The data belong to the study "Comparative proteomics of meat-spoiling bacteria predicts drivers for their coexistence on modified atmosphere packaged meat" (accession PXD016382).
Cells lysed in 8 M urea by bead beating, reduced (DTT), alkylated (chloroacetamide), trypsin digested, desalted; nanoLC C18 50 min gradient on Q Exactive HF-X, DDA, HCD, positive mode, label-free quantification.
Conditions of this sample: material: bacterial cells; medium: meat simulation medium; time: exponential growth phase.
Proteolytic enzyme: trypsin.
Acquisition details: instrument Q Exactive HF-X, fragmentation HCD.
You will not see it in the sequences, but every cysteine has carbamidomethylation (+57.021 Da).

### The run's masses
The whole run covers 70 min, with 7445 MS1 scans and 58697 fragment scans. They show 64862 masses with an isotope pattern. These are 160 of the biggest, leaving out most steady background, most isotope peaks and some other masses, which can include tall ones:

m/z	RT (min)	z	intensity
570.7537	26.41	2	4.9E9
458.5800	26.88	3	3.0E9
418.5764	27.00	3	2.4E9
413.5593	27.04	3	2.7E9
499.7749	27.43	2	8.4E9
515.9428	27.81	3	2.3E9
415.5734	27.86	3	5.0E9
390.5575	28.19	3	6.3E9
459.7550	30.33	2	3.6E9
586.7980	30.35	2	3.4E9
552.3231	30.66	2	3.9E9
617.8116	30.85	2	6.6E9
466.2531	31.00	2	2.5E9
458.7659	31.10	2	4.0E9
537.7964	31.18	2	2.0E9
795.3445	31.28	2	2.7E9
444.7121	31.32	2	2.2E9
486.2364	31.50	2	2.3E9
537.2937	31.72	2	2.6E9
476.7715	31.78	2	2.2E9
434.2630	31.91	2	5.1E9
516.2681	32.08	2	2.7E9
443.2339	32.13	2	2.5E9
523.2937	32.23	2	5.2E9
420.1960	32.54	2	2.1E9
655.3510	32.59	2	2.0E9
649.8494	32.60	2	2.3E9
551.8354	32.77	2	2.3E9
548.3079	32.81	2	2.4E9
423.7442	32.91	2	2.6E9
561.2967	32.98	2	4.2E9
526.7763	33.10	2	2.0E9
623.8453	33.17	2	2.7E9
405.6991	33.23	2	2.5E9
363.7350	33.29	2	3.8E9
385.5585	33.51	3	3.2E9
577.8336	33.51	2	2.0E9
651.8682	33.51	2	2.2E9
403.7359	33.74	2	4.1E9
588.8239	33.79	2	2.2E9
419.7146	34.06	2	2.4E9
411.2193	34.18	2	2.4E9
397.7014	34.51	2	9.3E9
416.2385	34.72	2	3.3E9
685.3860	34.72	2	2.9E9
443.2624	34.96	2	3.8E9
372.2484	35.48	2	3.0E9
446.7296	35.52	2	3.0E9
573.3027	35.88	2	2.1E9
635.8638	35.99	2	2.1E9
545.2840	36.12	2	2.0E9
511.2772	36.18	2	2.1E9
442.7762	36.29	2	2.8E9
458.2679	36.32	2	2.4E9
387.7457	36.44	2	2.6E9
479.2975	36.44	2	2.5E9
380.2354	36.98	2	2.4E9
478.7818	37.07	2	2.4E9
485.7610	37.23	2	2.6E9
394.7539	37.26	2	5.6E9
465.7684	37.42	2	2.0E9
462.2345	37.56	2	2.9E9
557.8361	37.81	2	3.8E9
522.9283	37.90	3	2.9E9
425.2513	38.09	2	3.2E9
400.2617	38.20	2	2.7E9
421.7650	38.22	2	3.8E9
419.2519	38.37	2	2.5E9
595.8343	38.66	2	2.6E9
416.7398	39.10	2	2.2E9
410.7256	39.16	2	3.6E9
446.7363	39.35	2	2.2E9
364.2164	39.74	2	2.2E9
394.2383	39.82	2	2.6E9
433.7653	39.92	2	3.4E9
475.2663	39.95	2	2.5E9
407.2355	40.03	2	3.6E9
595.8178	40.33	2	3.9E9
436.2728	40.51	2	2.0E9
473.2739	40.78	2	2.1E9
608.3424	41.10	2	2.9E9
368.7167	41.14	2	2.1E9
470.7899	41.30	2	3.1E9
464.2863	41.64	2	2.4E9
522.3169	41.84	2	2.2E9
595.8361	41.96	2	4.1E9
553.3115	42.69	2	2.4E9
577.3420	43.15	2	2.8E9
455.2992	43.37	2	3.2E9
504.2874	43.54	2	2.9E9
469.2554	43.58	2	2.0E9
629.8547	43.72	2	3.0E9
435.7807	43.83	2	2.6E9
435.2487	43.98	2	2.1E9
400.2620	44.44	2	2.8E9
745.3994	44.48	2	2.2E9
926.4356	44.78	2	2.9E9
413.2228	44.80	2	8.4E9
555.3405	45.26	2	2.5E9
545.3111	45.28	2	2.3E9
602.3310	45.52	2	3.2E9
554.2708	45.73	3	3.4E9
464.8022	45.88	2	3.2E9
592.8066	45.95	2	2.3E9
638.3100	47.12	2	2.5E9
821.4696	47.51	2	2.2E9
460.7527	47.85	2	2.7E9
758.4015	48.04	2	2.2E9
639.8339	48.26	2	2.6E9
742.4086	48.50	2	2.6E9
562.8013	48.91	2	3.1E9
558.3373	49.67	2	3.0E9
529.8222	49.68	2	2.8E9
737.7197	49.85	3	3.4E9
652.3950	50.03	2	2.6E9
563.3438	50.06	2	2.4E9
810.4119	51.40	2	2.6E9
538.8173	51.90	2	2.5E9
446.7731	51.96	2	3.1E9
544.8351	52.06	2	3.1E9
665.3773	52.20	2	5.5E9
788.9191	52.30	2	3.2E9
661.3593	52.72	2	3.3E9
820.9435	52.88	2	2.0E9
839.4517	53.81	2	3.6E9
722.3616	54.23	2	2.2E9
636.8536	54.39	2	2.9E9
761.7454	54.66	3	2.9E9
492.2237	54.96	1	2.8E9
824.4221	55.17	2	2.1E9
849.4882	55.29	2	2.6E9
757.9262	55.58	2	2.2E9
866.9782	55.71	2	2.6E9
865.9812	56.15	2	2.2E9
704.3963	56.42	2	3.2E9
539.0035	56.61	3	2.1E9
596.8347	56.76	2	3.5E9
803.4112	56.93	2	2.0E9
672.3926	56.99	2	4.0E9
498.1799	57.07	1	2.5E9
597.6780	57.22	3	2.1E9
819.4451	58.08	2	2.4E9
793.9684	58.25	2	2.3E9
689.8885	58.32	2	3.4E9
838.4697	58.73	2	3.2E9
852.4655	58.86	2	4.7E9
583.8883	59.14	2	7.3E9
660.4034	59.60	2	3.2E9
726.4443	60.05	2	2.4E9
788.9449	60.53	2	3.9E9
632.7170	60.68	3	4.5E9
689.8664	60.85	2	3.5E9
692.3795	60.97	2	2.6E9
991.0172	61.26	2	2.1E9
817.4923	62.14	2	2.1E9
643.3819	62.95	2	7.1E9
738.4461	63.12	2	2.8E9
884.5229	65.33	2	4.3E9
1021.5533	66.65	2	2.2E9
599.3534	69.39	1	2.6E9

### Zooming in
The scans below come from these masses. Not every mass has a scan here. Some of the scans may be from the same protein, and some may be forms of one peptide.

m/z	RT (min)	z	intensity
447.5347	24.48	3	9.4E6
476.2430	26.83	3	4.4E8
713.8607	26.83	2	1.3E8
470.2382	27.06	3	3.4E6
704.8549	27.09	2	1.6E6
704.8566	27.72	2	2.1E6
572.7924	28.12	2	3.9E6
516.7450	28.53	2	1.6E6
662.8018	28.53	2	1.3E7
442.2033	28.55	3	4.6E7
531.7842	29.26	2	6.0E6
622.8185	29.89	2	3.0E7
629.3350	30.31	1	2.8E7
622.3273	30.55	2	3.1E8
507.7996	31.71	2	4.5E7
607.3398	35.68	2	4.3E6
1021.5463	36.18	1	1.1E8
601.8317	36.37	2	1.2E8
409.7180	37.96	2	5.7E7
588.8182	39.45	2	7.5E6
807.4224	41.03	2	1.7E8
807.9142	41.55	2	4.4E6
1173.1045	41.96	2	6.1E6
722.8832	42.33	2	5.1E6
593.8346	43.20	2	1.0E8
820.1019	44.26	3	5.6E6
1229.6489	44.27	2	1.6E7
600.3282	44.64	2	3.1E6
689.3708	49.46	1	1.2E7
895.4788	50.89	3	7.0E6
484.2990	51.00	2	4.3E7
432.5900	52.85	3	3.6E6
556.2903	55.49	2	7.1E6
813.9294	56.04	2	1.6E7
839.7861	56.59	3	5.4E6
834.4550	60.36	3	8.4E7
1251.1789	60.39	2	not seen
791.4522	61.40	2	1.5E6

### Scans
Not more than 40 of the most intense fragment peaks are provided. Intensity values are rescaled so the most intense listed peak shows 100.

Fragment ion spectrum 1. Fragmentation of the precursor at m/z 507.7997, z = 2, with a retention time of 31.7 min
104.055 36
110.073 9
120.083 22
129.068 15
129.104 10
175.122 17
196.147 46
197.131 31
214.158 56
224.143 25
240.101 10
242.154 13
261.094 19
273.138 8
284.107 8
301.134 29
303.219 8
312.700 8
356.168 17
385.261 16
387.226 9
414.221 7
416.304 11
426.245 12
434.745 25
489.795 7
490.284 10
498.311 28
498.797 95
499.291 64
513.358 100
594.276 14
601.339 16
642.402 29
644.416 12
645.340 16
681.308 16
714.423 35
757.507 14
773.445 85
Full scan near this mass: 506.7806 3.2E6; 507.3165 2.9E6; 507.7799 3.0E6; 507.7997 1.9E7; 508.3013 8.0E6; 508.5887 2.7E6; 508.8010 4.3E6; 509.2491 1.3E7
Putative peptide: QIMEPLRK (confidence 0.99)
From: ABC transporter ATP-binding protein (oppD, A0A1D2K3E4)
Fragment assignments: y4 = 513.358; precursor-H2O^2 = 498.797; y6 = 773.445; a2 = 214.158; imm(M) = 104.055; y5 = 642.402; b2-H2O = 224.143; b7^2 = 434.745; int ME = 261.094; b3-NH3 = 356.168; b2 = 242.154; y3 = 416.304; y1-H2O = 129.104; y6^2 = 387.226; y5-H2O^2 = 312.700; y2 = 303.219

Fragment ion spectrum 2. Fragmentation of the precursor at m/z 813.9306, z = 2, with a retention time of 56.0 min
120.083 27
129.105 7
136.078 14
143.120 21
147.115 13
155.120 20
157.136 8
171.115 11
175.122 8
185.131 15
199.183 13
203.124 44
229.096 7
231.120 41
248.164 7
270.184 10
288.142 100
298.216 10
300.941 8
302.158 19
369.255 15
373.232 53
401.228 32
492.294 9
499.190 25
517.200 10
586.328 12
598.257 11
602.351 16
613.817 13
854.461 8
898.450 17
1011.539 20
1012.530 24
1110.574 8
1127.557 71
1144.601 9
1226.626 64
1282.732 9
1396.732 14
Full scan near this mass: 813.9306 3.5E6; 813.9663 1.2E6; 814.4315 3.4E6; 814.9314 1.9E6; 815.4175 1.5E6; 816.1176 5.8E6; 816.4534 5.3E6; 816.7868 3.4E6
Putative peptide: no confident match

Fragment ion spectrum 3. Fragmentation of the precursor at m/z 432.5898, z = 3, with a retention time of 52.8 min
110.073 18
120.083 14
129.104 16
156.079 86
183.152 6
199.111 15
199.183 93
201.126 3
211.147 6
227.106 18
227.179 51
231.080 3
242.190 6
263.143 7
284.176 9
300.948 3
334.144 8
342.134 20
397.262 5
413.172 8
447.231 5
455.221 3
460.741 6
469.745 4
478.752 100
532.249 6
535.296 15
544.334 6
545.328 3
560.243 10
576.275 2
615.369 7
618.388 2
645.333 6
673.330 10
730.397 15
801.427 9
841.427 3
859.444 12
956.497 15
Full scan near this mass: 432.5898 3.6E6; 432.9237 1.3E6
Putative peptide: ILLPEDAFLKH (confidence 0.99)
From: Lrp/AsnC family transcriptional regulator (CNY62_03575, A0A1D2L2M8)
Fragment assignments: y8^2 = 478.752; a2 = 199.183; y1 = 156.079; b2 = 227.179; int PED = 342.134; int PE = 227.106; imm(H) = 110.073; y8 = 956.497; int PE-CO = 199.111; y6 = 730.397; y9^2 = 535.296; imm(F) = 120.083; y7 = 859.444; int PEDAFL = 673.330; int PEDAF = 560.243; y2 = 284.176; int DAF = 334.144; int PEDA = 413.172; y5 = 615.369; int LP-CO = 183.152; int LK = 242.190; y4 = 544.334; int LP = 211.147; y3 = 397.262; int DAFL = 447.231; y8-H2O^2 = 469.745; int LPED = 455.221; y7-H2O = 841.427

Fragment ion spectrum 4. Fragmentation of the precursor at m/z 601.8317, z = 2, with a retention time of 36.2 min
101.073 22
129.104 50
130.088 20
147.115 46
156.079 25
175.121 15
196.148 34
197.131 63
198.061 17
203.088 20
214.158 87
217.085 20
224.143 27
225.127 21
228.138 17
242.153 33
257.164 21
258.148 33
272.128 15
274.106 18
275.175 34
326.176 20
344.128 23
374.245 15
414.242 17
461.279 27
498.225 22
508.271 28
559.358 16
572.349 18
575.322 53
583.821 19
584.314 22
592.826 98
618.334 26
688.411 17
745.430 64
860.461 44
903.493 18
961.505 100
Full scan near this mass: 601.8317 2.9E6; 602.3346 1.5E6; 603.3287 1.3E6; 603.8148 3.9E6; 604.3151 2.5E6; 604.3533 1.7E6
Putative peptide: QLTDGLNSVQK (confidence 0.99)
From: DUF3533 domain-containing protein (CNY62_10270, A0A291C051)
Fragment assignments: y9 = 961.505; precursor-H2O^2 = 592.826; a2 = 214.158; y7 = 745.430; y5 = 575.322; y1-H2O = 129.104; y1 = 147.115; y8 = 860.461; y2 = 275.175; y2-NH3 = 258.148; b2 = 242.153; b2-H2O = 224.143; y4 = 461.279; b5-NH3 = 498.225; a1 = 101.073; y2-H2O = 257.164; b2-NH3 = 225.127; y1-NH3 = 130.088; int TD = 217.085; b3-NH3 = 326.176; int TDG = 274.106; int LN = 228.138; int LNSV = 414.242; y6 = 688.411; y3 = 374.245

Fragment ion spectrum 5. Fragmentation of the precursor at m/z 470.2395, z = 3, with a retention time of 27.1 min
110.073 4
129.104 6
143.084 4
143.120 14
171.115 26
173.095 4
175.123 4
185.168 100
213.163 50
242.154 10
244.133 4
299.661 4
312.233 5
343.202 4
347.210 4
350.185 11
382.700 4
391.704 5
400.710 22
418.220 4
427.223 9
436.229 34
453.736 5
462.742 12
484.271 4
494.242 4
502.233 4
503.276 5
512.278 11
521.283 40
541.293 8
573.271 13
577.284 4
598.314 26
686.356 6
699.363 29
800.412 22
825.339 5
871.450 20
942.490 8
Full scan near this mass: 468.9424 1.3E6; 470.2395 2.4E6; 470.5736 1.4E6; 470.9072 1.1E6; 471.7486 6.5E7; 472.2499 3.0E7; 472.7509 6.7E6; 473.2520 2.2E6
Putative peptide: LHDGATQLAD(-18.01)GSNK (confidence 0.20); alternatively LHDGATQLADGS(-18.01)NK (confidence 0.15)
The site of the modification is ambiguous.
From: DUF3533 domain-containing protein (CNY62_10270, A0A291C051), if the peptide is right
Fragment assignments (top candidate): y6 = 573.271; y7 = 686.356; b5 = 494.242; imm(H) = 110.073; y5 = 502.233; b6-H2O = 577.284; y2-NH3 = 244.133

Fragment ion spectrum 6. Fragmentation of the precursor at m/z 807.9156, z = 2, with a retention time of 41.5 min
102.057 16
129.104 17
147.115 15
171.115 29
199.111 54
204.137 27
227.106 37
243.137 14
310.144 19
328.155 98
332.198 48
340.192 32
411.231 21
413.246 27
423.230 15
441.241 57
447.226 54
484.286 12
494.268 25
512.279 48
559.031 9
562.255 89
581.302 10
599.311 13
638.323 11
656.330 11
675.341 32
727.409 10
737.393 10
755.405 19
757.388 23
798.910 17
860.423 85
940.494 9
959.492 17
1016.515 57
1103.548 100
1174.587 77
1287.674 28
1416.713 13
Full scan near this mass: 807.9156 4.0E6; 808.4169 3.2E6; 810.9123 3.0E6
Putative peptide: TPELASGVGQLN(+0.98)DGAGK (confidence 0.99)
From: DUF3533 domain-containing protein (CNY62_10270, A0A291C051)
Fragment assignments: y12 = 1103.548; b3 = 328.155; y6 = 562.255; y9 = 860.423; y13 = 1174.587; b4 = 441.241; y11 = 1016.515; y5 = 447.226; b2 = 199.111; y4 = 332.198; b5 = 512.279; int PE = 227.106; y7 = 675.341; int PEL = 340.192; a2 = 171.115; y14 = 1287.674; a4 = 413.246; y2 = 204.137; b5-H2O = 494.268; y16^2 = 757.388; int PELA = 411.231; b8 = 755.405; b3-H2O = 310.144; precursor-H2O^2 = 798.910; y10 = 959.492; y1-H2O = 129.104; imm(E) = 102.057; y1 = 147.115; b4-H2O = 423.230; int EL = 243.137; b6 = 599.311; y15 = 1416.713; a5 = 484.286; b7-H2O = 638.323; b7 = 656.330; a8 = 727.409; b8-H2O = 737.393; b6-H2O = 581.302; b10 = 940.494

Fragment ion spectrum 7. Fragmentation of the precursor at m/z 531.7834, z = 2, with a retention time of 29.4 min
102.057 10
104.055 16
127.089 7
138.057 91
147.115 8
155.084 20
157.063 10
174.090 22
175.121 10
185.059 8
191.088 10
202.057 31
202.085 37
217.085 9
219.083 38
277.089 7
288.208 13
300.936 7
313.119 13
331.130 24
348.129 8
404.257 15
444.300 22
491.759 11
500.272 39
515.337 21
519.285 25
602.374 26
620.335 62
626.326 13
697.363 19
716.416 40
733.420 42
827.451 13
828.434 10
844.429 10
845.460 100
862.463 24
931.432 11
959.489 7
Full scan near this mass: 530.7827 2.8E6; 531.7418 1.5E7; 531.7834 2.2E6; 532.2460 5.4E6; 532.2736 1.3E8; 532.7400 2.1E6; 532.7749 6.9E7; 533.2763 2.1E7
Putative peptide: NSEITNGSIK (confidence 0.90)
From: ABC transporter ATP-binding protein (oppD, A0A1D2K3E4)
Fragment assignments: b2 = 202.085; b3 = 331.130; a2 = 174.090; y4 = 404.257; b3-H2O = 313.119; y8-NH3 = 844.429; y1 = 147.115; b2-NH3 = 185.059

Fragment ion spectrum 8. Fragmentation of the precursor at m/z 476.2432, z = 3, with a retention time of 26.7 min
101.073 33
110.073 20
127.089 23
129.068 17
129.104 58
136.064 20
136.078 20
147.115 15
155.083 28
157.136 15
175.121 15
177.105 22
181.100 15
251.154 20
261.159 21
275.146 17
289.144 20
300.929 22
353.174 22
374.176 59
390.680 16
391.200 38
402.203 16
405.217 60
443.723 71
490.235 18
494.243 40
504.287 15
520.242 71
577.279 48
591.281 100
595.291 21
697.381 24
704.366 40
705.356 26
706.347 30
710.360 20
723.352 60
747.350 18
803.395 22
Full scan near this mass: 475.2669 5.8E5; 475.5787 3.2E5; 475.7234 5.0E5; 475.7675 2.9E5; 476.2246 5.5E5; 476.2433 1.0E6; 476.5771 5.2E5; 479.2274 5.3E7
Putative peptide: LHDGATQLADGSNK (confidence 0.99)
From: DUF3533 domain-containing protein (CNY62_10270, A0A291C051)
Fragment assignments: y6 = 591.281; y5 = 520.242; y4 = 405.217; b7 = 723.352; y1-H2O = 129.104; b6-H2O = 577.279; b5 = 494.243; y7 = 704.366; imm(Q) = 101.073; b7-H2O^2 = 353.174; y2 = 261.159; b6 = 595.291; b6-H2O^2 = 289.144; imm(H) = 110.073; b2 = 251.154; int GA = 129.068; y1 = 147.115

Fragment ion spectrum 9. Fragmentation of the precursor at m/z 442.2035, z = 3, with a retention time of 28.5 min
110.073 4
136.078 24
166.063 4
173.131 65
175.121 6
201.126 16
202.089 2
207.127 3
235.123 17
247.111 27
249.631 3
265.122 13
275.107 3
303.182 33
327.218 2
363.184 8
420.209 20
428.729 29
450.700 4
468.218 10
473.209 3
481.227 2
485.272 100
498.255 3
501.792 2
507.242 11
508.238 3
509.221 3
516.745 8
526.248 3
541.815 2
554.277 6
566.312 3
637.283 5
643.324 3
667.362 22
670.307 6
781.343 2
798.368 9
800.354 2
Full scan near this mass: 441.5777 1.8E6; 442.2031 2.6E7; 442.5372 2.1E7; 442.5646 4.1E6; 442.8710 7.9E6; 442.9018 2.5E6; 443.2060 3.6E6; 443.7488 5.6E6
Putative peptide: EYPHQYSGGMR (confidence 0.99)
From: ABC transporter ATP-binding protein (oppD, A0A1D2K3E4)
Fragment assignments: imm(Y) = 136.078; y4 = 420.209; a2 = 265.122; y5 = 507.242; y8^2 = 468.218; y7 = 798.368; y3 = 363.184; y9^2 = 516.745; y6 = 670.307; y1 = 175.121; b5-H2O = 637.283; imm(H) = 110.073; int YPHQ = 526.248; b2-H2O = 275.107; b4-H2O = 509.221; y7-NH3 = 781.343; b6-H2O = 800.354

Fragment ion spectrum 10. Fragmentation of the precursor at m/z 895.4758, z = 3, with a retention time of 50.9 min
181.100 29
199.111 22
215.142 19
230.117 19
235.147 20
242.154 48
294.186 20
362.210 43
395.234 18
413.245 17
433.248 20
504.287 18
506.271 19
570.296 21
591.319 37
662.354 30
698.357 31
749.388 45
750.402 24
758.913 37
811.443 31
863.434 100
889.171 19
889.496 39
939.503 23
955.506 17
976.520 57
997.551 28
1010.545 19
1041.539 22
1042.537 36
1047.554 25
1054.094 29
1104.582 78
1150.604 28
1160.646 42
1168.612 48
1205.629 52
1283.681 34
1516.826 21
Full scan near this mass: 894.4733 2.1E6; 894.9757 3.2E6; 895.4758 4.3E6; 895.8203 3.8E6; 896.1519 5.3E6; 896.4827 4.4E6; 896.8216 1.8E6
Putative peptide: LQAGAEQLQASAPTLTGAINSASAASQK (confidence 0.99)
From: DUF3533 domain-containing protein (CNY62_10270, A0A291C051)
Fragment assignments: y9 = 863.434; y12 = 1104.582; y10 = 976.520; y13 = 1205.629; b12 = 1168.612; b2 = 242.154; y8 = 749.388; y3 = 362.210; y16^2 = 758.913; y6 = 591.319; b8 = 811.443; b7 = 698.357; y7 = 662.354; int PT-H2O = 181.100; b12-H2O = 1150.604; y11 = 1047.554; y16-NH3^2 = 750.402; b9 = 939.503; int PT = 199.111; b6 = 570.296; y16 = 1516.826; y4 = 433.248; int TL = 215.142; int ASA = 230.117; b10 = 1010.545; y5 = 504.287; int PTLT = 413.245

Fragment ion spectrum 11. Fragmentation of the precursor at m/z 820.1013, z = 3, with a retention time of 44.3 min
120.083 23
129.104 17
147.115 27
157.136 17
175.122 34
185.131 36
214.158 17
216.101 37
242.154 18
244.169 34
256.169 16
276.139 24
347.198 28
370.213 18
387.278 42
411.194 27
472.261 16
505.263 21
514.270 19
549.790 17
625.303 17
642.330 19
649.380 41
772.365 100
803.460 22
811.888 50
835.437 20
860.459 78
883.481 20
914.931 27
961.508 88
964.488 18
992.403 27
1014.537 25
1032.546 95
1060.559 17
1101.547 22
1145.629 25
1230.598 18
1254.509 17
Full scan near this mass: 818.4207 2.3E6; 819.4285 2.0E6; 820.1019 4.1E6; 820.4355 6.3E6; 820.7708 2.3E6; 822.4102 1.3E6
Putative peptide: LAANSGQLQSGASQLATGTNQLAEK (confidence 0.90)
From: DUF3533 domain-containing protein (CNY62_10270, A0A291C051)
Fragment assignments: y10 = 1032.546; y9 = 961.508; y8 = 860.459; int QS = 216.101; b2 = 185.131; y3 = 347.198; y1 = 147.115; y11 = 1145.629; y10-H2O = 1014.537; b9 = 883.481; b7 = 642.330; b6 = 514.270; b4 = 370.213; int QL = 242.154; y1-H2O = 129.104; a2 = 157.136; int QL-CO = 214.158; b7-NH3 = 625.303; b3 = 256.169

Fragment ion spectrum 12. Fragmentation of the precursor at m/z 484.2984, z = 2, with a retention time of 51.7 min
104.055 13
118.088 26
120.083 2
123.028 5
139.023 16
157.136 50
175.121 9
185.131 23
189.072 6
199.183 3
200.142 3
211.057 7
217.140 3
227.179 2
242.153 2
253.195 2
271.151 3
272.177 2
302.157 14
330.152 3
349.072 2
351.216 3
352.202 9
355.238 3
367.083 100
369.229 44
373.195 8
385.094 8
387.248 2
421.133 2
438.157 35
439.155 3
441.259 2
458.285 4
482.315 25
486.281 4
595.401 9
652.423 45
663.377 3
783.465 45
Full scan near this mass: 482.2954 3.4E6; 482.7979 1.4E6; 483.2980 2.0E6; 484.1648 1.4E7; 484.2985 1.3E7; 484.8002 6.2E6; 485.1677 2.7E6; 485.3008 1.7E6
Putative peptide: AIMGLLPPR (confidence 0.99)
From: ABC transporter ATP-binding protein (oppD, A0A1D2K3E4)
Fragment assignments: a2 = 157.136; y6 = 652.423; y7 = 783.465; y3 = 369.229; y4 = 482.315; b2 = 185.131; int IMG = 302.157; imm(M) = 104.055; y5 = 595.401; y3-NH3 = 352.202; y1 = 175.121; b4 = 373.195; int MG = 189.072; a5 = 458.285; b5 = 486.281; int LL-CO = 199.183; y3-H2O = 351.216; y2 = 272.177; int LL = 227.179

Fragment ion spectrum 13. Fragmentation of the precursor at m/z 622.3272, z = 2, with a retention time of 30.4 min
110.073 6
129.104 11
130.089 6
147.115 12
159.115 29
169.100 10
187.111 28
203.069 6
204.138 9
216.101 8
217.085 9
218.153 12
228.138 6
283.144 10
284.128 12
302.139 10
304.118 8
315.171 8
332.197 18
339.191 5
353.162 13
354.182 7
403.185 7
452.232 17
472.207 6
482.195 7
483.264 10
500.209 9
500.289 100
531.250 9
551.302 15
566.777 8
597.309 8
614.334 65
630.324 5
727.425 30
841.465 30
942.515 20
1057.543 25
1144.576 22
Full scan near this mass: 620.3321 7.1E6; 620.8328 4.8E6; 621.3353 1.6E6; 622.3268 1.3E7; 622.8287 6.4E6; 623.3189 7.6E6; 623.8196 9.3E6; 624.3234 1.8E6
Putative peptide: VSDTNLNPANAK (confidence 0.99)
From: DUF3533 domain-containing protein (CNY62_10270, A0A291C051)
Fragment assignments: y5 = 500.289; y6 = 614.334; y7 = 727.425; y8 = 841.465; a2 = 159.115; b2 = 187.111; y10 = 1057.543; y11 = 1144.576; y9 = 942.515; y3 = 332.197; y2 = 218.153; b3-H2O = 284.128; y1 = 147.115; y1-H2O = 129.104; b2-H2O = 169.100; b3 = 302.139; y5-NH3 = 483.264; int NPA = 283.144; b5-NH3 = 500.209; int DT = 217.085; int TN = 216.101; y3-NH3 = 315.171; y6-NH3 = 597.309; int SDT = 304.118; b4 = 403.185; int PANA = 354.182; int NL = 228.138; int SD = 203.069; y1-NH3 = 130.089; b6 = 630.324

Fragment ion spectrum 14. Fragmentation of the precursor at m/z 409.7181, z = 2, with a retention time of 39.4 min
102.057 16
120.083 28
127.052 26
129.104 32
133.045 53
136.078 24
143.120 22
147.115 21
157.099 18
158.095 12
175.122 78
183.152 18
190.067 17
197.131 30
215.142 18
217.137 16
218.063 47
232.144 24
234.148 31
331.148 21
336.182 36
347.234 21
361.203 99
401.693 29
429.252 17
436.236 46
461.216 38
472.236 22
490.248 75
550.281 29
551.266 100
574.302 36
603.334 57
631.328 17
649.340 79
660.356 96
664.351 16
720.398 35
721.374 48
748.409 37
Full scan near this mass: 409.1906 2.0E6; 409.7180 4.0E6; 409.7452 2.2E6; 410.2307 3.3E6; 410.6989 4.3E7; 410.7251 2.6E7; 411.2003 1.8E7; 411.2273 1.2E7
Putative peptide: no confident match

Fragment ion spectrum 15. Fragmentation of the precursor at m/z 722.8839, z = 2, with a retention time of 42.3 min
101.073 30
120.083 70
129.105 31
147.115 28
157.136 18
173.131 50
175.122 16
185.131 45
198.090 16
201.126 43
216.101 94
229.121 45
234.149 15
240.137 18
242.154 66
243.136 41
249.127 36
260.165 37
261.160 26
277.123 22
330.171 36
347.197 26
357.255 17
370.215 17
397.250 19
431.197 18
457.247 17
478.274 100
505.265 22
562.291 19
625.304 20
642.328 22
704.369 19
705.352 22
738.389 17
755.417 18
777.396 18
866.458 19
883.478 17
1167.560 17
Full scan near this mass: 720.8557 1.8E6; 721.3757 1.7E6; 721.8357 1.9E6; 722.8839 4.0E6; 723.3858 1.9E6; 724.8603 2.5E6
Against scan 11, the neutral mass is about 1013.53 Da lighter. Shared peaks include scan 11's b2, b4, b7 and b9.
Putative peptide: LAANSGQLQSGASQL (confidence 0.99)
From: DUF3533 domain-containing protein (CNY62_10270, A0A291C051)
Fragment assignments: int SGA = 216.101; y2-H2O = 242.154; b2 = 185.131; y2-NH3 = 243.136; y2 = 260.165; y3-NH3 = 330.171; imm(Q) = 101.073; y3 = 347.197; b7 = 642.328; b7-NH3 = 625.304; y6 = 562.291; b9-NH3 = 866.458; a2 = 157.136; b8 = 755.417; b5 = 457.247; b9 = 883.478; b8-NH3 = 738.389; b4 = 370.215; int SGA-H2O = 198.090

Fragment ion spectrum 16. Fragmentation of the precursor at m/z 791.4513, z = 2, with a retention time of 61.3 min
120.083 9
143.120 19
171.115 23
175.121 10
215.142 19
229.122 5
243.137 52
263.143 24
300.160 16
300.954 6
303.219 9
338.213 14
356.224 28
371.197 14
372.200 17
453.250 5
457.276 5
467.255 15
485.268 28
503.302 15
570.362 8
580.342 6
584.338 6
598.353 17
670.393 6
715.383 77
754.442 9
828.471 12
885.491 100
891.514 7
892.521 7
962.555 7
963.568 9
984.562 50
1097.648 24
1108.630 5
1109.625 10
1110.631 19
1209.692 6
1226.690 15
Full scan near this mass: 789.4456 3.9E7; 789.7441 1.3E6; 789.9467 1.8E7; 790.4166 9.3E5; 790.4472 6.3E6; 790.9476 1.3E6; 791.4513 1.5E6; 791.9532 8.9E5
Putative peptide: ELLELVGIPDAEKR (confidence 0.90)
From: ABC transporter ATP-binding protein (oppD, A0A1D2K3E4)
Fragment assignments: y8 = 885.491; y6 = 715.383; b2 = 243.137; y9 = 984.562; b3 = 356.224; b4 = 485.268; y10 = 1097.648; int GI = 171.115; int GI-CO = 143.120; a2 = 215.142; b5 = 598.353; b4-H2O = 467.255; y11 = 1226.690; y4 = 503.302; b3-H2O = 338.213; y7 = 828.471; y1 = 175.121; y2 = 303.219; b7 = 754.442; a5 = 570.362; b5-H2O = 580.342; y12^2 = 670.393; a4 = 457.276

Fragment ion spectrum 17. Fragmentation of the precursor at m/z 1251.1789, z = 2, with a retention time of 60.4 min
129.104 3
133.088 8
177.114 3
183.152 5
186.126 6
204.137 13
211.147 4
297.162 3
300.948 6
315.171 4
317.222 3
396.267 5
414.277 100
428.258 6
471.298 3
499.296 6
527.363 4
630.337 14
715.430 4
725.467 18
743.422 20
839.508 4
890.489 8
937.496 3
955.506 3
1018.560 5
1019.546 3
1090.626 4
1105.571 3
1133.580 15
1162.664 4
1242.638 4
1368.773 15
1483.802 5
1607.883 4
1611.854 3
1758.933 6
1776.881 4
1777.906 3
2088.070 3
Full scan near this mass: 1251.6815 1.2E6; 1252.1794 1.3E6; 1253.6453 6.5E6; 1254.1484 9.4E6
Putative peptide: GKEIAMIFQDPMTSLNPTIPIGK (confidence 0.99)
From: ABC transporter ATP-binding protein (oppD, A0A1D2K3E4)
Fragment assignments: y4 = 414.277; b7 = 743.422; y7 = 725.467; b10 = 1133.580; y13 = 1368.773; b6 = 630.337; y2 = 204.137; b8 = 890.489; y16 = 1758.933; b4 = 428.258; b5 = 499.296; b2 = 186.126; y4-H2O = 396.267; b9 = 1018.560; y14 = 1483.802; int IP-CO = 183.152; y5 = 527.363; b3 = 315.171; y8 = 839.508; b16 = 1776.881; a7 = 715.430; int IP = 211.147; y1-H2O = 129.104; b19 = 2088.070; y3 = 317.222; b3-H2O = 297.162; a5 = 471.298; y15 = 1611.854

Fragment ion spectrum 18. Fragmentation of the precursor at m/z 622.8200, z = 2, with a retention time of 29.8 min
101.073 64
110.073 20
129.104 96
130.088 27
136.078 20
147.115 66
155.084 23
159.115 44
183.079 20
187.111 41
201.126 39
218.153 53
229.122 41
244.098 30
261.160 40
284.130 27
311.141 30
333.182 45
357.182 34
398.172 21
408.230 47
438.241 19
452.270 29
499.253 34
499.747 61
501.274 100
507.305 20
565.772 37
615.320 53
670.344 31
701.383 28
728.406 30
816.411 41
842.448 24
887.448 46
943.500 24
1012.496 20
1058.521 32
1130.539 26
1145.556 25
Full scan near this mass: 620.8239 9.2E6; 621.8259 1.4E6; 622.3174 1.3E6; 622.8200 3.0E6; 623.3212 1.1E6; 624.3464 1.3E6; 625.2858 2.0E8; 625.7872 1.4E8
Compared with scan 13, this peptide measures about 0.99 Da heavier. Recurring here: that scan's b2, y1 and y2. Shifted by that mass: that scan's y3 to 333.182, y5 to 501.274, y6 to 615.320, y7 to 728.406, y8 to 842.448.
Putative peptide: VSDTNLNPAN(+0.98)AK (confidence 0.99)
From: DUF3533 domain-containing protein (CNY62_10270, A0A291C051)
Fragment assignments: y5 = 501.274; y1-H2O = 129.104; y1 = 147.115; y6 = 615.320; y2 = 218.153; y3 = 333.182; a2 = 159.115; b2 = 187.111; y2-NH3 = 201.126; y10 = 1058.521; y7 = 728.406; y1-NH3 = 130.088; b3-H2O = 284.130; y11 = 1145.556; y8 = 842.448; y9 = 943.500; int NPAN(+0.98) = 398.172

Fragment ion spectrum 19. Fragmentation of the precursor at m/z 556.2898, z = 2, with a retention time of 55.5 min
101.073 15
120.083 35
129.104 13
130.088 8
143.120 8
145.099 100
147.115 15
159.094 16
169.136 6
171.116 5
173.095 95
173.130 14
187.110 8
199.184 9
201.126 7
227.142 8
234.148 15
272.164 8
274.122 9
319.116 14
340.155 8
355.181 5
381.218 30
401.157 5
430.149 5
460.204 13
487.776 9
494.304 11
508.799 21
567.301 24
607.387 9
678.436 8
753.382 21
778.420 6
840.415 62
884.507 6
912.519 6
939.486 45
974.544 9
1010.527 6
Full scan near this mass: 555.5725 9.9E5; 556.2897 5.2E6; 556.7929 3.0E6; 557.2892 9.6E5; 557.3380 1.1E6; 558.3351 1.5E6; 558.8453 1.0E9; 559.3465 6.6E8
Putative peptide: TAVSWWFSK (confidence 0.99)
From: DUF3533 domain-containing protein (CNY62_10270, A0A291C051)
Fragment assignments: a2 = 145.099; b2 = 173.095; y6 = 840.415; y7 = 939.486; imm(F) = 120.083; y3 = 381.218; y4 = 567.301; y5 = 753.382; imm(W) = 159.094; y1 = 147.115; y2 = 234.148; y1-H2O = 129.104; int SWW = 460.204; int SW = 274.122; int VS = 187.110; y1-NH3 = 130.088; b3 = 272.164; int AV-CO = 143.120; y8 = 1010.527; int AV = 171.116

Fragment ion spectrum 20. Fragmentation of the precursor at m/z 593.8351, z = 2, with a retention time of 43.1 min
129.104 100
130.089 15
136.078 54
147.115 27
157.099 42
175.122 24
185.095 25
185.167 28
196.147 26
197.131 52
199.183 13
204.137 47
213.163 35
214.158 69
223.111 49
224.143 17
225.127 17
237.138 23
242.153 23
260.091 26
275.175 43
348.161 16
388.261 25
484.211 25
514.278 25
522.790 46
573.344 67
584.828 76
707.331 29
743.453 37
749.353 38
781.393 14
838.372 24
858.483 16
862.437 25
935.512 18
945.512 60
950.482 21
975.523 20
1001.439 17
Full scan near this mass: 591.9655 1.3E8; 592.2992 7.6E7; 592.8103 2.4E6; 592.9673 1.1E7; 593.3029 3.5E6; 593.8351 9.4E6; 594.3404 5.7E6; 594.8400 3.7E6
Putative peptide: QLSDGLGQLAGK (confidence 0.99)
From: DUF3533 domain-containing protein (CNY62_10270, A0A291C051)
Fragment assignments: y1-H2O = 129.104; precursor-H2O^2 = 584.828; a2 = 214.158; y6 = 573.344; y10 = 945.512; y2 = 204.137; y3 = 275.175; y8 = 743.453; y1 = 147.115; int SDG = 260.091; y4 = 388.261; b5-NH3 = 484.211; b2 = 242.153; b2-H2O = 224.143; b2-NH3 = 225.127; y9 = 858.483; y1-NH3 = 130.089; b8-H2O = 781.393

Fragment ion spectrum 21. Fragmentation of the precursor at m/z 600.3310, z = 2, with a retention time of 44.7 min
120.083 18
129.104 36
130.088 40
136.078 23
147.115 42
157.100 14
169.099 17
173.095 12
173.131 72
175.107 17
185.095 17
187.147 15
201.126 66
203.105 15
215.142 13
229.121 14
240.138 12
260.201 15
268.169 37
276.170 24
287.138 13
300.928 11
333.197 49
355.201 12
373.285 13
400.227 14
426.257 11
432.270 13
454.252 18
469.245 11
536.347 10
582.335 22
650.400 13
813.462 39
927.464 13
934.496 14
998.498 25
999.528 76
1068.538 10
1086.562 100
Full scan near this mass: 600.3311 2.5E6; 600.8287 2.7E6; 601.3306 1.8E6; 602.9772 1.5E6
Putative peptide: ISGEYNYLIK (confidence 0.99)
From: Lrp/AsnC family transcriptional regulator (CNY62_03575, A0A1D2L2M8)
Fragment assignments: y9 = 1086.562; y8 = 999.528; a2 = 173.131; b2 = 201.126; y1 = 147.115; y1-NH3 = 130.088; y6 = 813.462; y1-H2O = 129.104; imm(Y) = 136.078; y2 = 260.201; y3 = 373.285; y5 = 650.400; b3-H2O = 240.138; y4 = 536.347

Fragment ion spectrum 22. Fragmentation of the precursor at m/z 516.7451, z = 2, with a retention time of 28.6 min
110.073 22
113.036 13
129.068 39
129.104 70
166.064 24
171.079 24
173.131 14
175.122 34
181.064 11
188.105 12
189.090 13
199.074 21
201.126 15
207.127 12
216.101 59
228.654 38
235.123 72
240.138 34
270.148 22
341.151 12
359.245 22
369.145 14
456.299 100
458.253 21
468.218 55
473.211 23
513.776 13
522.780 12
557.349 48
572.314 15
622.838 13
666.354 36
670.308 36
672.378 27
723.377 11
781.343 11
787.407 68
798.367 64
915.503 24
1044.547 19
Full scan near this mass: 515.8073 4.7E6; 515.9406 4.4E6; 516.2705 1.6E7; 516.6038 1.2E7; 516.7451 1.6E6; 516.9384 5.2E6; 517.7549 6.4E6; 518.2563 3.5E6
Against scan 9, this peptide measures about 292.11 Da lighter. Shared peaks include scan 9's y1, y7 and y8^2.
Putative peptide: PHQYSGGMR (confidence 0.99)
From: ABC transporter ATP-binding protein (oppD, A0A1D2K3E4)
Fragment assignments: b2 = 235.123; y7 = 798.367; y8^2 = 468.218; b6 = 670.308; y1 = 175.122; imm(H) = 110.073; a2 = 207.127; y7-NH3 = 781.343

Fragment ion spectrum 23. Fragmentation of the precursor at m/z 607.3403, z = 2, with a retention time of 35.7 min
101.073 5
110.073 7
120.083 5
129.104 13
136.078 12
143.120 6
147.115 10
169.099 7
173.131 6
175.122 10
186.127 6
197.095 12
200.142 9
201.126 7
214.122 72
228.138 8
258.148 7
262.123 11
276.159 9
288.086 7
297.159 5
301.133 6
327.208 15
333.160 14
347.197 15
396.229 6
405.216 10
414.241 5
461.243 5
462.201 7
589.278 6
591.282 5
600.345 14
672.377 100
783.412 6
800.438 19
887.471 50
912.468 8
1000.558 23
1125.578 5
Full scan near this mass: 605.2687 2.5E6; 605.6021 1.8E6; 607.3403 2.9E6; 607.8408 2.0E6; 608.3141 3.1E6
Putative peptide: VNLSQPAVTER (confidence 0.99)
From: Lrp/AsnC family transcriptional regulator (CNY62_03575, A0A1D2L2M8)
Fragment assignments: y6 = 672.377; b2 = 214.122; y8 = 887.471; y9 = 1000.558; y7 = 800.438; b3 = 327.208; b2-NH3 = 197.095; y3 = 405.216; y1 = 175.122; int NL-CO = 200.142; int NL = 228.138; int LS = 201.126; int PA = 169.099; int LS-CO = 173.131; y7-NH3 = 783.412; b4-H2O = 396.229; a2 = 186.127; imm(Q) = 101.073; int QPA = 297.159; b4 = 414.241

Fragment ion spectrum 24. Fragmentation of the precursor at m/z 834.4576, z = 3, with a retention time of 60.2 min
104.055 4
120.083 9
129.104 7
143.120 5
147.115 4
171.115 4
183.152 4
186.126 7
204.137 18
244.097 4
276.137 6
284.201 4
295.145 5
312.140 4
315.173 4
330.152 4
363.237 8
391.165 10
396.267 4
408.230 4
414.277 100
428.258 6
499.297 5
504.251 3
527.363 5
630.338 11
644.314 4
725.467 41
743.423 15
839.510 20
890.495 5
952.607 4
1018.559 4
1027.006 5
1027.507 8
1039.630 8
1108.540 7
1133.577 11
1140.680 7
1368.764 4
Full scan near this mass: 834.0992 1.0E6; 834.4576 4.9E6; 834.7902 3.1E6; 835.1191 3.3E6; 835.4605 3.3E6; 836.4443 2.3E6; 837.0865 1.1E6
Same neutral mass as scan 17, in a different charge state and at about the same time. Shared peaks include scan 17's b9, b10, y2, y4, y5, y7, y8 and y13.
Putative peptide: GKEIAMIFQDPMTSLNPTIPIGK (confidence 0.99)
From: ABC transporter ATP-binding protein (oppD, A0A1D2K3E4)
Fragment assignments: y4 = 414.277; y7 = 725.467; y8 = 839.510; y2 = 204.137; b7 = 743.423; b10 = 1133.577; b6 = 630.338; int FQD = 391.165; imm(F) = 120.083; y7^2 = 363.237; y10 = 1039.630; y11 = 1140.680; b2 = 186.126; y1-H2O = 129.104; b4 = 428.258; int FQ = 276.137; int IG-CO = 143.120; b5 = 499.297; y5 = 527.363; b8 = 890.495; int IG = 171.115; b3 = 315.173; int PMTSLN = 644.314; int PMT = 330.152; imm(M) = 104.055; y4-H2O = 396.267; y13 = 1368.764; b9 = 1018.559; int QD = 244.097; y1 = 147.115; int PMT-H2O = 312.140; int IFQD = 504.251

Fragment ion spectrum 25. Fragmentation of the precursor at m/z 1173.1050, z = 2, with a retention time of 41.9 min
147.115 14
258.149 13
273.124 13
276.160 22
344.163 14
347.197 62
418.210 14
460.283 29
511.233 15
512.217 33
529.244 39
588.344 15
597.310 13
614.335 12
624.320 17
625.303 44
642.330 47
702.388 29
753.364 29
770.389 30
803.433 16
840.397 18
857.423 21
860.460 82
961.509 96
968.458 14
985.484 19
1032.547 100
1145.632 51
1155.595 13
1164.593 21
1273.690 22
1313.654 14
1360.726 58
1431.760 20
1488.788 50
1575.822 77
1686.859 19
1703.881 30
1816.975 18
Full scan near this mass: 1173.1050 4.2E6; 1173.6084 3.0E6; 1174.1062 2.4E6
Relative to scan 11, the neutral mass is about 113.09 Da lighter. Recurring here: that scan's y1, y3, y8, y9, y10 and y11. Moved by the same mass: that scan's b7 to 529.244 (b6 here), b9 to 770.389 (b8 here).
Putative peptide: AANSGQLQSGASQLATGTNQLAEK (confidence 0.99)
From: DUF3533 domain-containing protein (CNY62_10270, A0A291C051)
Fragment assignments: y10 = 1032.547; y9 = 961.509; y8 = 860.460; y16 = 1575.822; y3 = 347.197; y13 = 1360.726; y11 = 1145.632; y15 = 1488.788; b7 = 642.330; b7-NH3 = 625.303; b6 = 529.244; b6-NH3 = 512.217; b8 = 770.389; y17 = 1703.881; b8-NH3 = 753.364; y4 = 460.283; y6 = 702.388; y2 = 276.160; y12 = 1273.690; b9 = 857.423; precursor-NH3^2 = 1164.593; y14 = 1431.760; b11 = 985.484; y17-NH3 = 1686.859; y18 = 1816.975; b9-NH3 = 840.397; b7-H2O = 624.320; y7 = 803.433; y5 = 588.344; b6-H2O = 511.233; y1 = 147.115; b4 = 344.163; b11-NH3 = 968.458; b14 = 1313.654; int ANS = 273.124; y2-H2O = 258.149; a7 = 614.335

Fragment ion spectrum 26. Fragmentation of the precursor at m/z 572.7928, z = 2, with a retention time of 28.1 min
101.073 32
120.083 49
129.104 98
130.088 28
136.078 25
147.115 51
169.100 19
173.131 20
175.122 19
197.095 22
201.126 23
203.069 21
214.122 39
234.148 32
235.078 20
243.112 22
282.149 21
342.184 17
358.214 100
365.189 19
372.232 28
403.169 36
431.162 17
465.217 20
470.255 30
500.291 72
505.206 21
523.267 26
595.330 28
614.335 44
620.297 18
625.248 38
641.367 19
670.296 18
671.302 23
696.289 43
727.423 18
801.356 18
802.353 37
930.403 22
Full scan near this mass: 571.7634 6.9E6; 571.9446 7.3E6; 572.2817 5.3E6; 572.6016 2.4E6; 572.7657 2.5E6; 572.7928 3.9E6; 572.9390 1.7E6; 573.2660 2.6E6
Compared with scan 13, the neutral mass is about 99.07 Da lighter. Recurring here: that scan's y1, y5, y6 and y7. Moved by the same mass: that scan's b3 to 203.069 (b2 here).
Putative peptide: SDTNLNPANAK (confidence 0.99)
From: DUF3533 domain-containing protein (CNY62_10270, A0A291C051)
Fragment assignments: y1-H2O = 129.104; y5 = 500.291; y1 = 147.115; y6 = 614.335; y1-NH3 = 130.088; y2-NH3 = 201.126; b2 = 203.069; y7 = 727.423; int NLN = 342.184

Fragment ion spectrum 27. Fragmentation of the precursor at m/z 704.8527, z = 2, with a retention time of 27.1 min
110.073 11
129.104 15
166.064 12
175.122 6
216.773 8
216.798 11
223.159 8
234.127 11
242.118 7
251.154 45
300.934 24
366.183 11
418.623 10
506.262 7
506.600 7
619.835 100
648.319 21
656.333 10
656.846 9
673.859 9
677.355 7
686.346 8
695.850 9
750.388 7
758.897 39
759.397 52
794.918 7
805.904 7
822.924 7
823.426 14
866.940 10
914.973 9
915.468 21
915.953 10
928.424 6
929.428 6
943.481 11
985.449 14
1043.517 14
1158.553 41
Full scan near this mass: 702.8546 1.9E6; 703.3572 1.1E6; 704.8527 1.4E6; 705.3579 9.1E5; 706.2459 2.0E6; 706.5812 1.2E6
Putative peptide: LHDGATQLAD(-18.01)GSNK (confidence 0.20); alternatively LHDGATQLADGS(-18.01)NK (confidence 0.10)
The site of the modification is ambiguous.
From: DUF3533 domain-containing protein (CNY62_10270, A0A291C051), if the peptide is right
Fragment assignments (top candidate): b2 = 251.154; y12 = 1158.553; y9 = 915.468; y13^2 = 648.319; y1-H2O = 129.104; y11 = 1043.517; imm(H) = 110.073; b3 = 366.183; precursor-H2O^2 = 695.850; a2 = 223.159

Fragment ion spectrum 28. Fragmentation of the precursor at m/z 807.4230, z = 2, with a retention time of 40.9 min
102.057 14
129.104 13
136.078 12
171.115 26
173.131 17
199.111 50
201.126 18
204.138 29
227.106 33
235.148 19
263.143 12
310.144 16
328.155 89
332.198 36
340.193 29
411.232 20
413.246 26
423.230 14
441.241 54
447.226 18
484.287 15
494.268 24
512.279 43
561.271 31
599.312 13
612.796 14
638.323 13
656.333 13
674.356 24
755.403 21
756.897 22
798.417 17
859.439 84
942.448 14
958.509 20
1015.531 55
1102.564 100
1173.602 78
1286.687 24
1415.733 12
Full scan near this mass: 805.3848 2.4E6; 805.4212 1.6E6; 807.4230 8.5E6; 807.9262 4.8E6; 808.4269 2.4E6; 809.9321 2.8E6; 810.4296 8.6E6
Compared with scan 6, this peptide measures about 0.99 Da lighter. Recurring here: scan 6's b4, b5, b6, b7, b8, y2, y4 and y5. Shifted by that mass: that scan's y6 to 561.271, y7 to 674.356, y9 to 859.439, y10 to 958.509, y11 to 1015.531.
Putative peptide: TPELASGVGQLNDGAGK (confidence 0.99)
From: DUF3533 domain-containing protein (CNY62_10270, A0A291C051)
Fragment assignments: y12 = 1102.564; b3 = 328.155; y9 = 859.439; y13 = 1173.602; y11 = 1015.531; b4 = 441.241; b2 = 199.111; b5 = 512.279; y4 = 332.198; int PE = 227.106; y6 = 561.271; int PEL = 340.193; y2 = 204.138; a2 = 171.115; a4 = 413.246; b5-H2O = 494.268; y14 = 1286.687; y7 = 674.356; y16^2 = 756.897; b8 = 755.403; y10 = 958.509; int PELA = 411.232; y5 = 447.226; precursor-H2O^2 = 798.417; b3-H2O = 310.144; a5 = 484.287; b4-H2O = 423.230; imm(E) = 102.057; b6 = 599.312; b7-H2O = 638.323; b7 = 656.333; y1-H2O = 129.104; y15 = 1415.733

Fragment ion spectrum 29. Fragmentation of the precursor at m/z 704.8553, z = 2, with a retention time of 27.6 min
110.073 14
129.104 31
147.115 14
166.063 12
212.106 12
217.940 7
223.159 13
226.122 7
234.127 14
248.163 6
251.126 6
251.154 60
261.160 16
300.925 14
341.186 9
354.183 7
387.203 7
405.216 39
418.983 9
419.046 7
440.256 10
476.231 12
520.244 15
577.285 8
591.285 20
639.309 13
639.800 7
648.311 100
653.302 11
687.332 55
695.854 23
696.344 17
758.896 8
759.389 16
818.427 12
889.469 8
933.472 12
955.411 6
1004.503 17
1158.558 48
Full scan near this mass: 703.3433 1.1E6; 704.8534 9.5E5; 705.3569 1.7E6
Relative to scan 8, the neutral mass is about 18.01 Da lighter. Recurring here: scan 8's b2, y1, y2, y4, y5 and y6. Shifted by that mass: scan 8's b5 to 476.231, b6 to 577.285.
Putative peptide: LHD(-18.01)GATQLADGSNK (confidence 0.75)
From: DUF3533 domain-containing protein (CNY62_10270, A0A291C051), if the peptide is right
Fragment assignments: y13^2 = 648.311; b2 = 251.154; b7-H2O = 687.332; y12 = 1158.558; y4 = 405.216; y1-H2O = 129.104; precursor-H2O^2 = 695.854; y6 = 591.285; y10 = 1004.503; precursor-NH3^2 = 696.344; y2 = 261.160; y5 = 520.244; imm(H) = 110.073; y1 = 147.115; y13-H2O^2 = 639.309; a2 = 223.159; b8 = 818.427; y9 = 933.472; b5 = 476.231; b9 = 889.469; b6 = 577.285; y4-H2O = 387.203; y13-NH3^2 = 639.800

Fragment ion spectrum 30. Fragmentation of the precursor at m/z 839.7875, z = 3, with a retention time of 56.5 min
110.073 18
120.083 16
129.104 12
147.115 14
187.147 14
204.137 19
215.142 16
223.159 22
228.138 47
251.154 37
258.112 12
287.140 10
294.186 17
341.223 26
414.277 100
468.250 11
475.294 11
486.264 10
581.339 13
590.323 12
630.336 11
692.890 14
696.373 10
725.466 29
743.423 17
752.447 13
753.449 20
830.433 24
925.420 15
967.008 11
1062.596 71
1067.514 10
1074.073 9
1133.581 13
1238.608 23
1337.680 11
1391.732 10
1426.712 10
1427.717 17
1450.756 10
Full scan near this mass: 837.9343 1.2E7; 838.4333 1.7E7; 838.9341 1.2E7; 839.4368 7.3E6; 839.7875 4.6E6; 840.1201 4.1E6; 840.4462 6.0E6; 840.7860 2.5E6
Compared with scan 24, the neutral mass is about 15.99 Da heavier. Shared peaks include scan 24's b6, b7, b10, y1, y2, y4 and y7.
Putative peptide: GKEIAMIFQDPM(+15.99)TSLNPTIPIGK (confidence 0.90)
From: ABC transporter ATP-binding protein (oppD, A0A1D2K3E4)
Fragment assignments: y4 = 414.277; y7 = 725.466; y2 = 204.137; b7 = 743.423; imm(F) = 120.083; y1 = 147.115; y13^2 = 692.890; b10 = 1133.581; y1-H2O = 129.104; b6 = 630.336

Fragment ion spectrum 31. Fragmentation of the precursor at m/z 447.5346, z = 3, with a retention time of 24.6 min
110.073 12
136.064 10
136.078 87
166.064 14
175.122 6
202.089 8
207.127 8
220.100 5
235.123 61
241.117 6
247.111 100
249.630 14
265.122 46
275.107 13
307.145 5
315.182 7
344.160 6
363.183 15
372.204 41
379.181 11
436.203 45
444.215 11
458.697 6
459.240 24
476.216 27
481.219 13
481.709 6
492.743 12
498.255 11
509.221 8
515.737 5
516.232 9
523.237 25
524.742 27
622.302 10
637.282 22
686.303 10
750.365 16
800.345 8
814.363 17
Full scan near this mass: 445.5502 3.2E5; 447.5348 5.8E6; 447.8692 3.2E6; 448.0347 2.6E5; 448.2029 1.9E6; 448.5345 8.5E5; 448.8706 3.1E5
Against scan 9, this peptide measures about 15.99 Da heavier. Shared peaks include that scan's y1. Moved by the same mass: scan 9's y3 to 379.181, y4 to 436.203, y5 to 523.237, y6 to 686.303, y7 to 814.363.
Putative peptide: EYPHQYSGGM(+15.99)R (confidence 0.99)
From: ABC transporter ATP-binding protein (oppD, A0A1D2K3E4)
Fragment assignments: imm(Y) = 136.078; int PH = 235.123; a2 = 265.122; y4 = 436.203; y4-CH4SO = 372.204; y8^2 = 476.216; y9^2 = 524.742; y5 = 523.237; y5-CH4SO = 459.240; b5-H2O = 637.282; y7 = 814.363; y7-CH4SO = 750.365; int PHQ = 363.183; b2-H2O = 275.107; y9-CH4SO^2 = 492.743; imm(H) = 110.073; y3 = 379.181; y8-CH4SO^2 = 444.215; y6 = 686.303; y6-CH4SO = 622.302; y9-NH3^2 = 516.232; b4-H2O = 509.221; b6-H2O = 800.345; int PH-CO = 207.127; y3-CH4SO = 315.182; b8^2 = 481.709; y1 = 175.122; y9-H2O^2 = 515.737

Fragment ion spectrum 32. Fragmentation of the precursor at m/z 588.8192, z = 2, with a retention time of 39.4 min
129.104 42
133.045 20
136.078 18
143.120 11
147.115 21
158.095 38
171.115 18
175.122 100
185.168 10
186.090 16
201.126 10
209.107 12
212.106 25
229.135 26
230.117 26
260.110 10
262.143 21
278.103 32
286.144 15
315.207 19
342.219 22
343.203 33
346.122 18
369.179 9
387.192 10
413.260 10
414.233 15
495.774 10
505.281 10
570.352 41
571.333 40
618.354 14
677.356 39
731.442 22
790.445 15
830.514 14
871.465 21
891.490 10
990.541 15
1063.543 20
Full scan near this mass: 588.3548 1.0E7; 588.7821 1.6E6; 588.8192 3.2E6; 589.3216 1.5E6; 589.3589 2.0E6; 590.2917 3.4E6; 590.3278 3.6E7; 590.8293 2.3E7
Putative peptide: LGDTLGDASTKV (confidence 0.90)
From: DUF3533 domain-containing protein (CNY62_10270, A0A291C051)
Fragment assignments: y7 = 677.356; y11 = 1063.543; b2 = 171.115; y8 = 790.445; b3 = 286.144; a2 = 143.120; b4 = 387.192; y9 = 891.490; b4-H2O = 369.179

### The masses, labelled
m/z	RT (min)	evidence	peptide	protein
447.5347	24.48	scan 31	EYPHQYSGGM(+15.99)R	oppD
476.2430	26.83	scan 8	LHDGATQLADGSNK	DUF3533 domain-containing protein (A0A291C051)
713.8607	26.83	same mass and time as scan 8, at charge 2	LHDGATQLADGSNK	DUF3533 domain-containing protein (A0A291C051)
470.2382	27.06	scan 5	LHDGATQLAD(-18.01)GSNK (only a guess)	DUF3533 domain-containing protein (A0A291C051), if the peptide is right
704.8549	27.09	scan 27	LHDGATQLAD(-18.01)GSNK (only a guess)	DUF3533 domain-containing protein (A0A291C051), if the peptide is right
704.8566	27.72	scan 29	LHD(-18.01)GATQLADGSNK (uncertain)	DUF3533 domain-containing protein (A0A291C051), if the peptide is right
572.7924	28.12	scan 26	SDTNLNPANAK	DUF3533 domain-containing protein (A0A291C051)
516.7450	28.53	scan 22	PHQYSGGMR	oppD
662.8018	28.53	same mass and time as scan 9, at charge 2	EYPHQYSGGMR	oppD
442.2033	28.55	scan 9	EYPHQYSGGMR	oppD
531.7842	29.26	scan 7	NSEITNGSIK	oppD
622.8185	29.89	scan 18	VSDTNLNPAN(+0.98)AK	DUF3533 domain-containing protein (A0A291C051)
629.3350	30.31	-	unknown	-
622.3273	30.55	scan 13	VSDTNLNPANAK	DUF3533 domain-containing protein (A0A291C051)
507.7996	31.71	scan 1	QIMEPLRK	oppD
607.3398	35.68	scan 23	VNLSQPAVTER	Lrp/AsnC family transcriptional regulator (A0A1D2L2M8)
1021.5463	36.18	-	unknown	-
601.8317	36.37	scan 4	QLTDGLNSVQK	DUF3533 domain-containing protein (A0A291C051)
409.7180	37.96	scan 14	unknown	-
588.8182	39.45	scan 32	LGDTLGDASTKV	DUF3533 domain-containing protein (A0A291C051)
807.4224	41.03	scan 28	TPELASGVGQLNDGAGK	DUF3533 domain-containing protein (A0A291C051)
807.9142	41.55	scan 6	TPELASGVGQLN(+0.98)DGAGK	DUF3533 domain-containing protein (A0A291C051)
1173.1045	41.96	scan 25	AANSGQLQSGASQLATGTNQLAEK	DUF3533 domain-containing protein (A0A291C051)
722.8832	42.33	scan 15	LAANSGQLQSGASQL	DUF3533 domain-containing protein (A0A291C051)
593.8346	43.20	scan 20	QLSDGLGQLAGK	DUF3533 domain-containing protein (A0A291C051)
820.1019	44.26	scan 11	LAANSGQLQSGASQLATGTNQLAEK	DUF3533 domain-containing protein (A0A291C051)
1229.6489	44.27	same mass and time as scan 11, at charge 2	LAANSGQLQSGASQLATGTNQLAEK	DUF3533 domain-containing protein (A0A291C051)
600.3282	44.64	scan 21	ISGEYNYLIK	Lrp/AsnC family transcriptional regulator (A0A1D2L2M8)
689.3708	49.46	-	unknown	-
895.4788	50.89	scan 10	LQAGAEQLQASAPTLTGAINSASAASQK	DUF3533 domain-containing protein (A0A291C051)
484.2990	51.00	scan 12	AIMGLLPPR	oppD
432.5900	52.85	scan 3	ILLPEDAFLKH	Lrp/AsnC family transcriptional regulator (A0A1D2L2M8)
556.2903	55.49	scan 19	TAVSWWFSK	DUF3533 domain-containing protein (A0A291C051)
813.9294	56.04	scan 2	unknown	-
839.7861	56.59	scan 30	GKEIAMIFQDPM(+15.99)TSLNPTIPIGK	oppD
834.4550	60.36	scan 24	GKEIAMIFQDPMTSLNPTIPIGK	oppD
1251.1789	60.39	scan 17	GKEIAMIFQDPMTSLNPTIPIGK	oppD
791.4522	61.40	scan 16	ELLELVGIPDAEKR	oppD

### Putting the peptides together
- Scans 1, 7, 9, 12, 16, 17, 22, 24, 30 and 31: 7 peptides of ABC transporter ATP-binding protein (oppD, A0A1D2K3E4). These scans cover residues 55-73, 92-122, 137-150 and 153-163 of its 351 residues.
- Scans 3, 21 and 23: 3 peptides of Lrp/AsnC family transcriptional regulator (CNY62_03575, A0A1D2L2M8). These scans cover residues 27-37, 93-102 and 138-148 of its 148 residues.
- Scans 4, 6, 8, 10, 11, 13, 15, 18, 19, 20, 25, 26, 28 and 32: 12 peptides of DUF3533 domain-containing protein (CNY62_10270, A0A291C051). These scans cover residues 316-327, 374-384, 548-575, 632-687, 702-724 and 778-786 of its 939 residues. Scans 5, 27 and 29 may belong here too.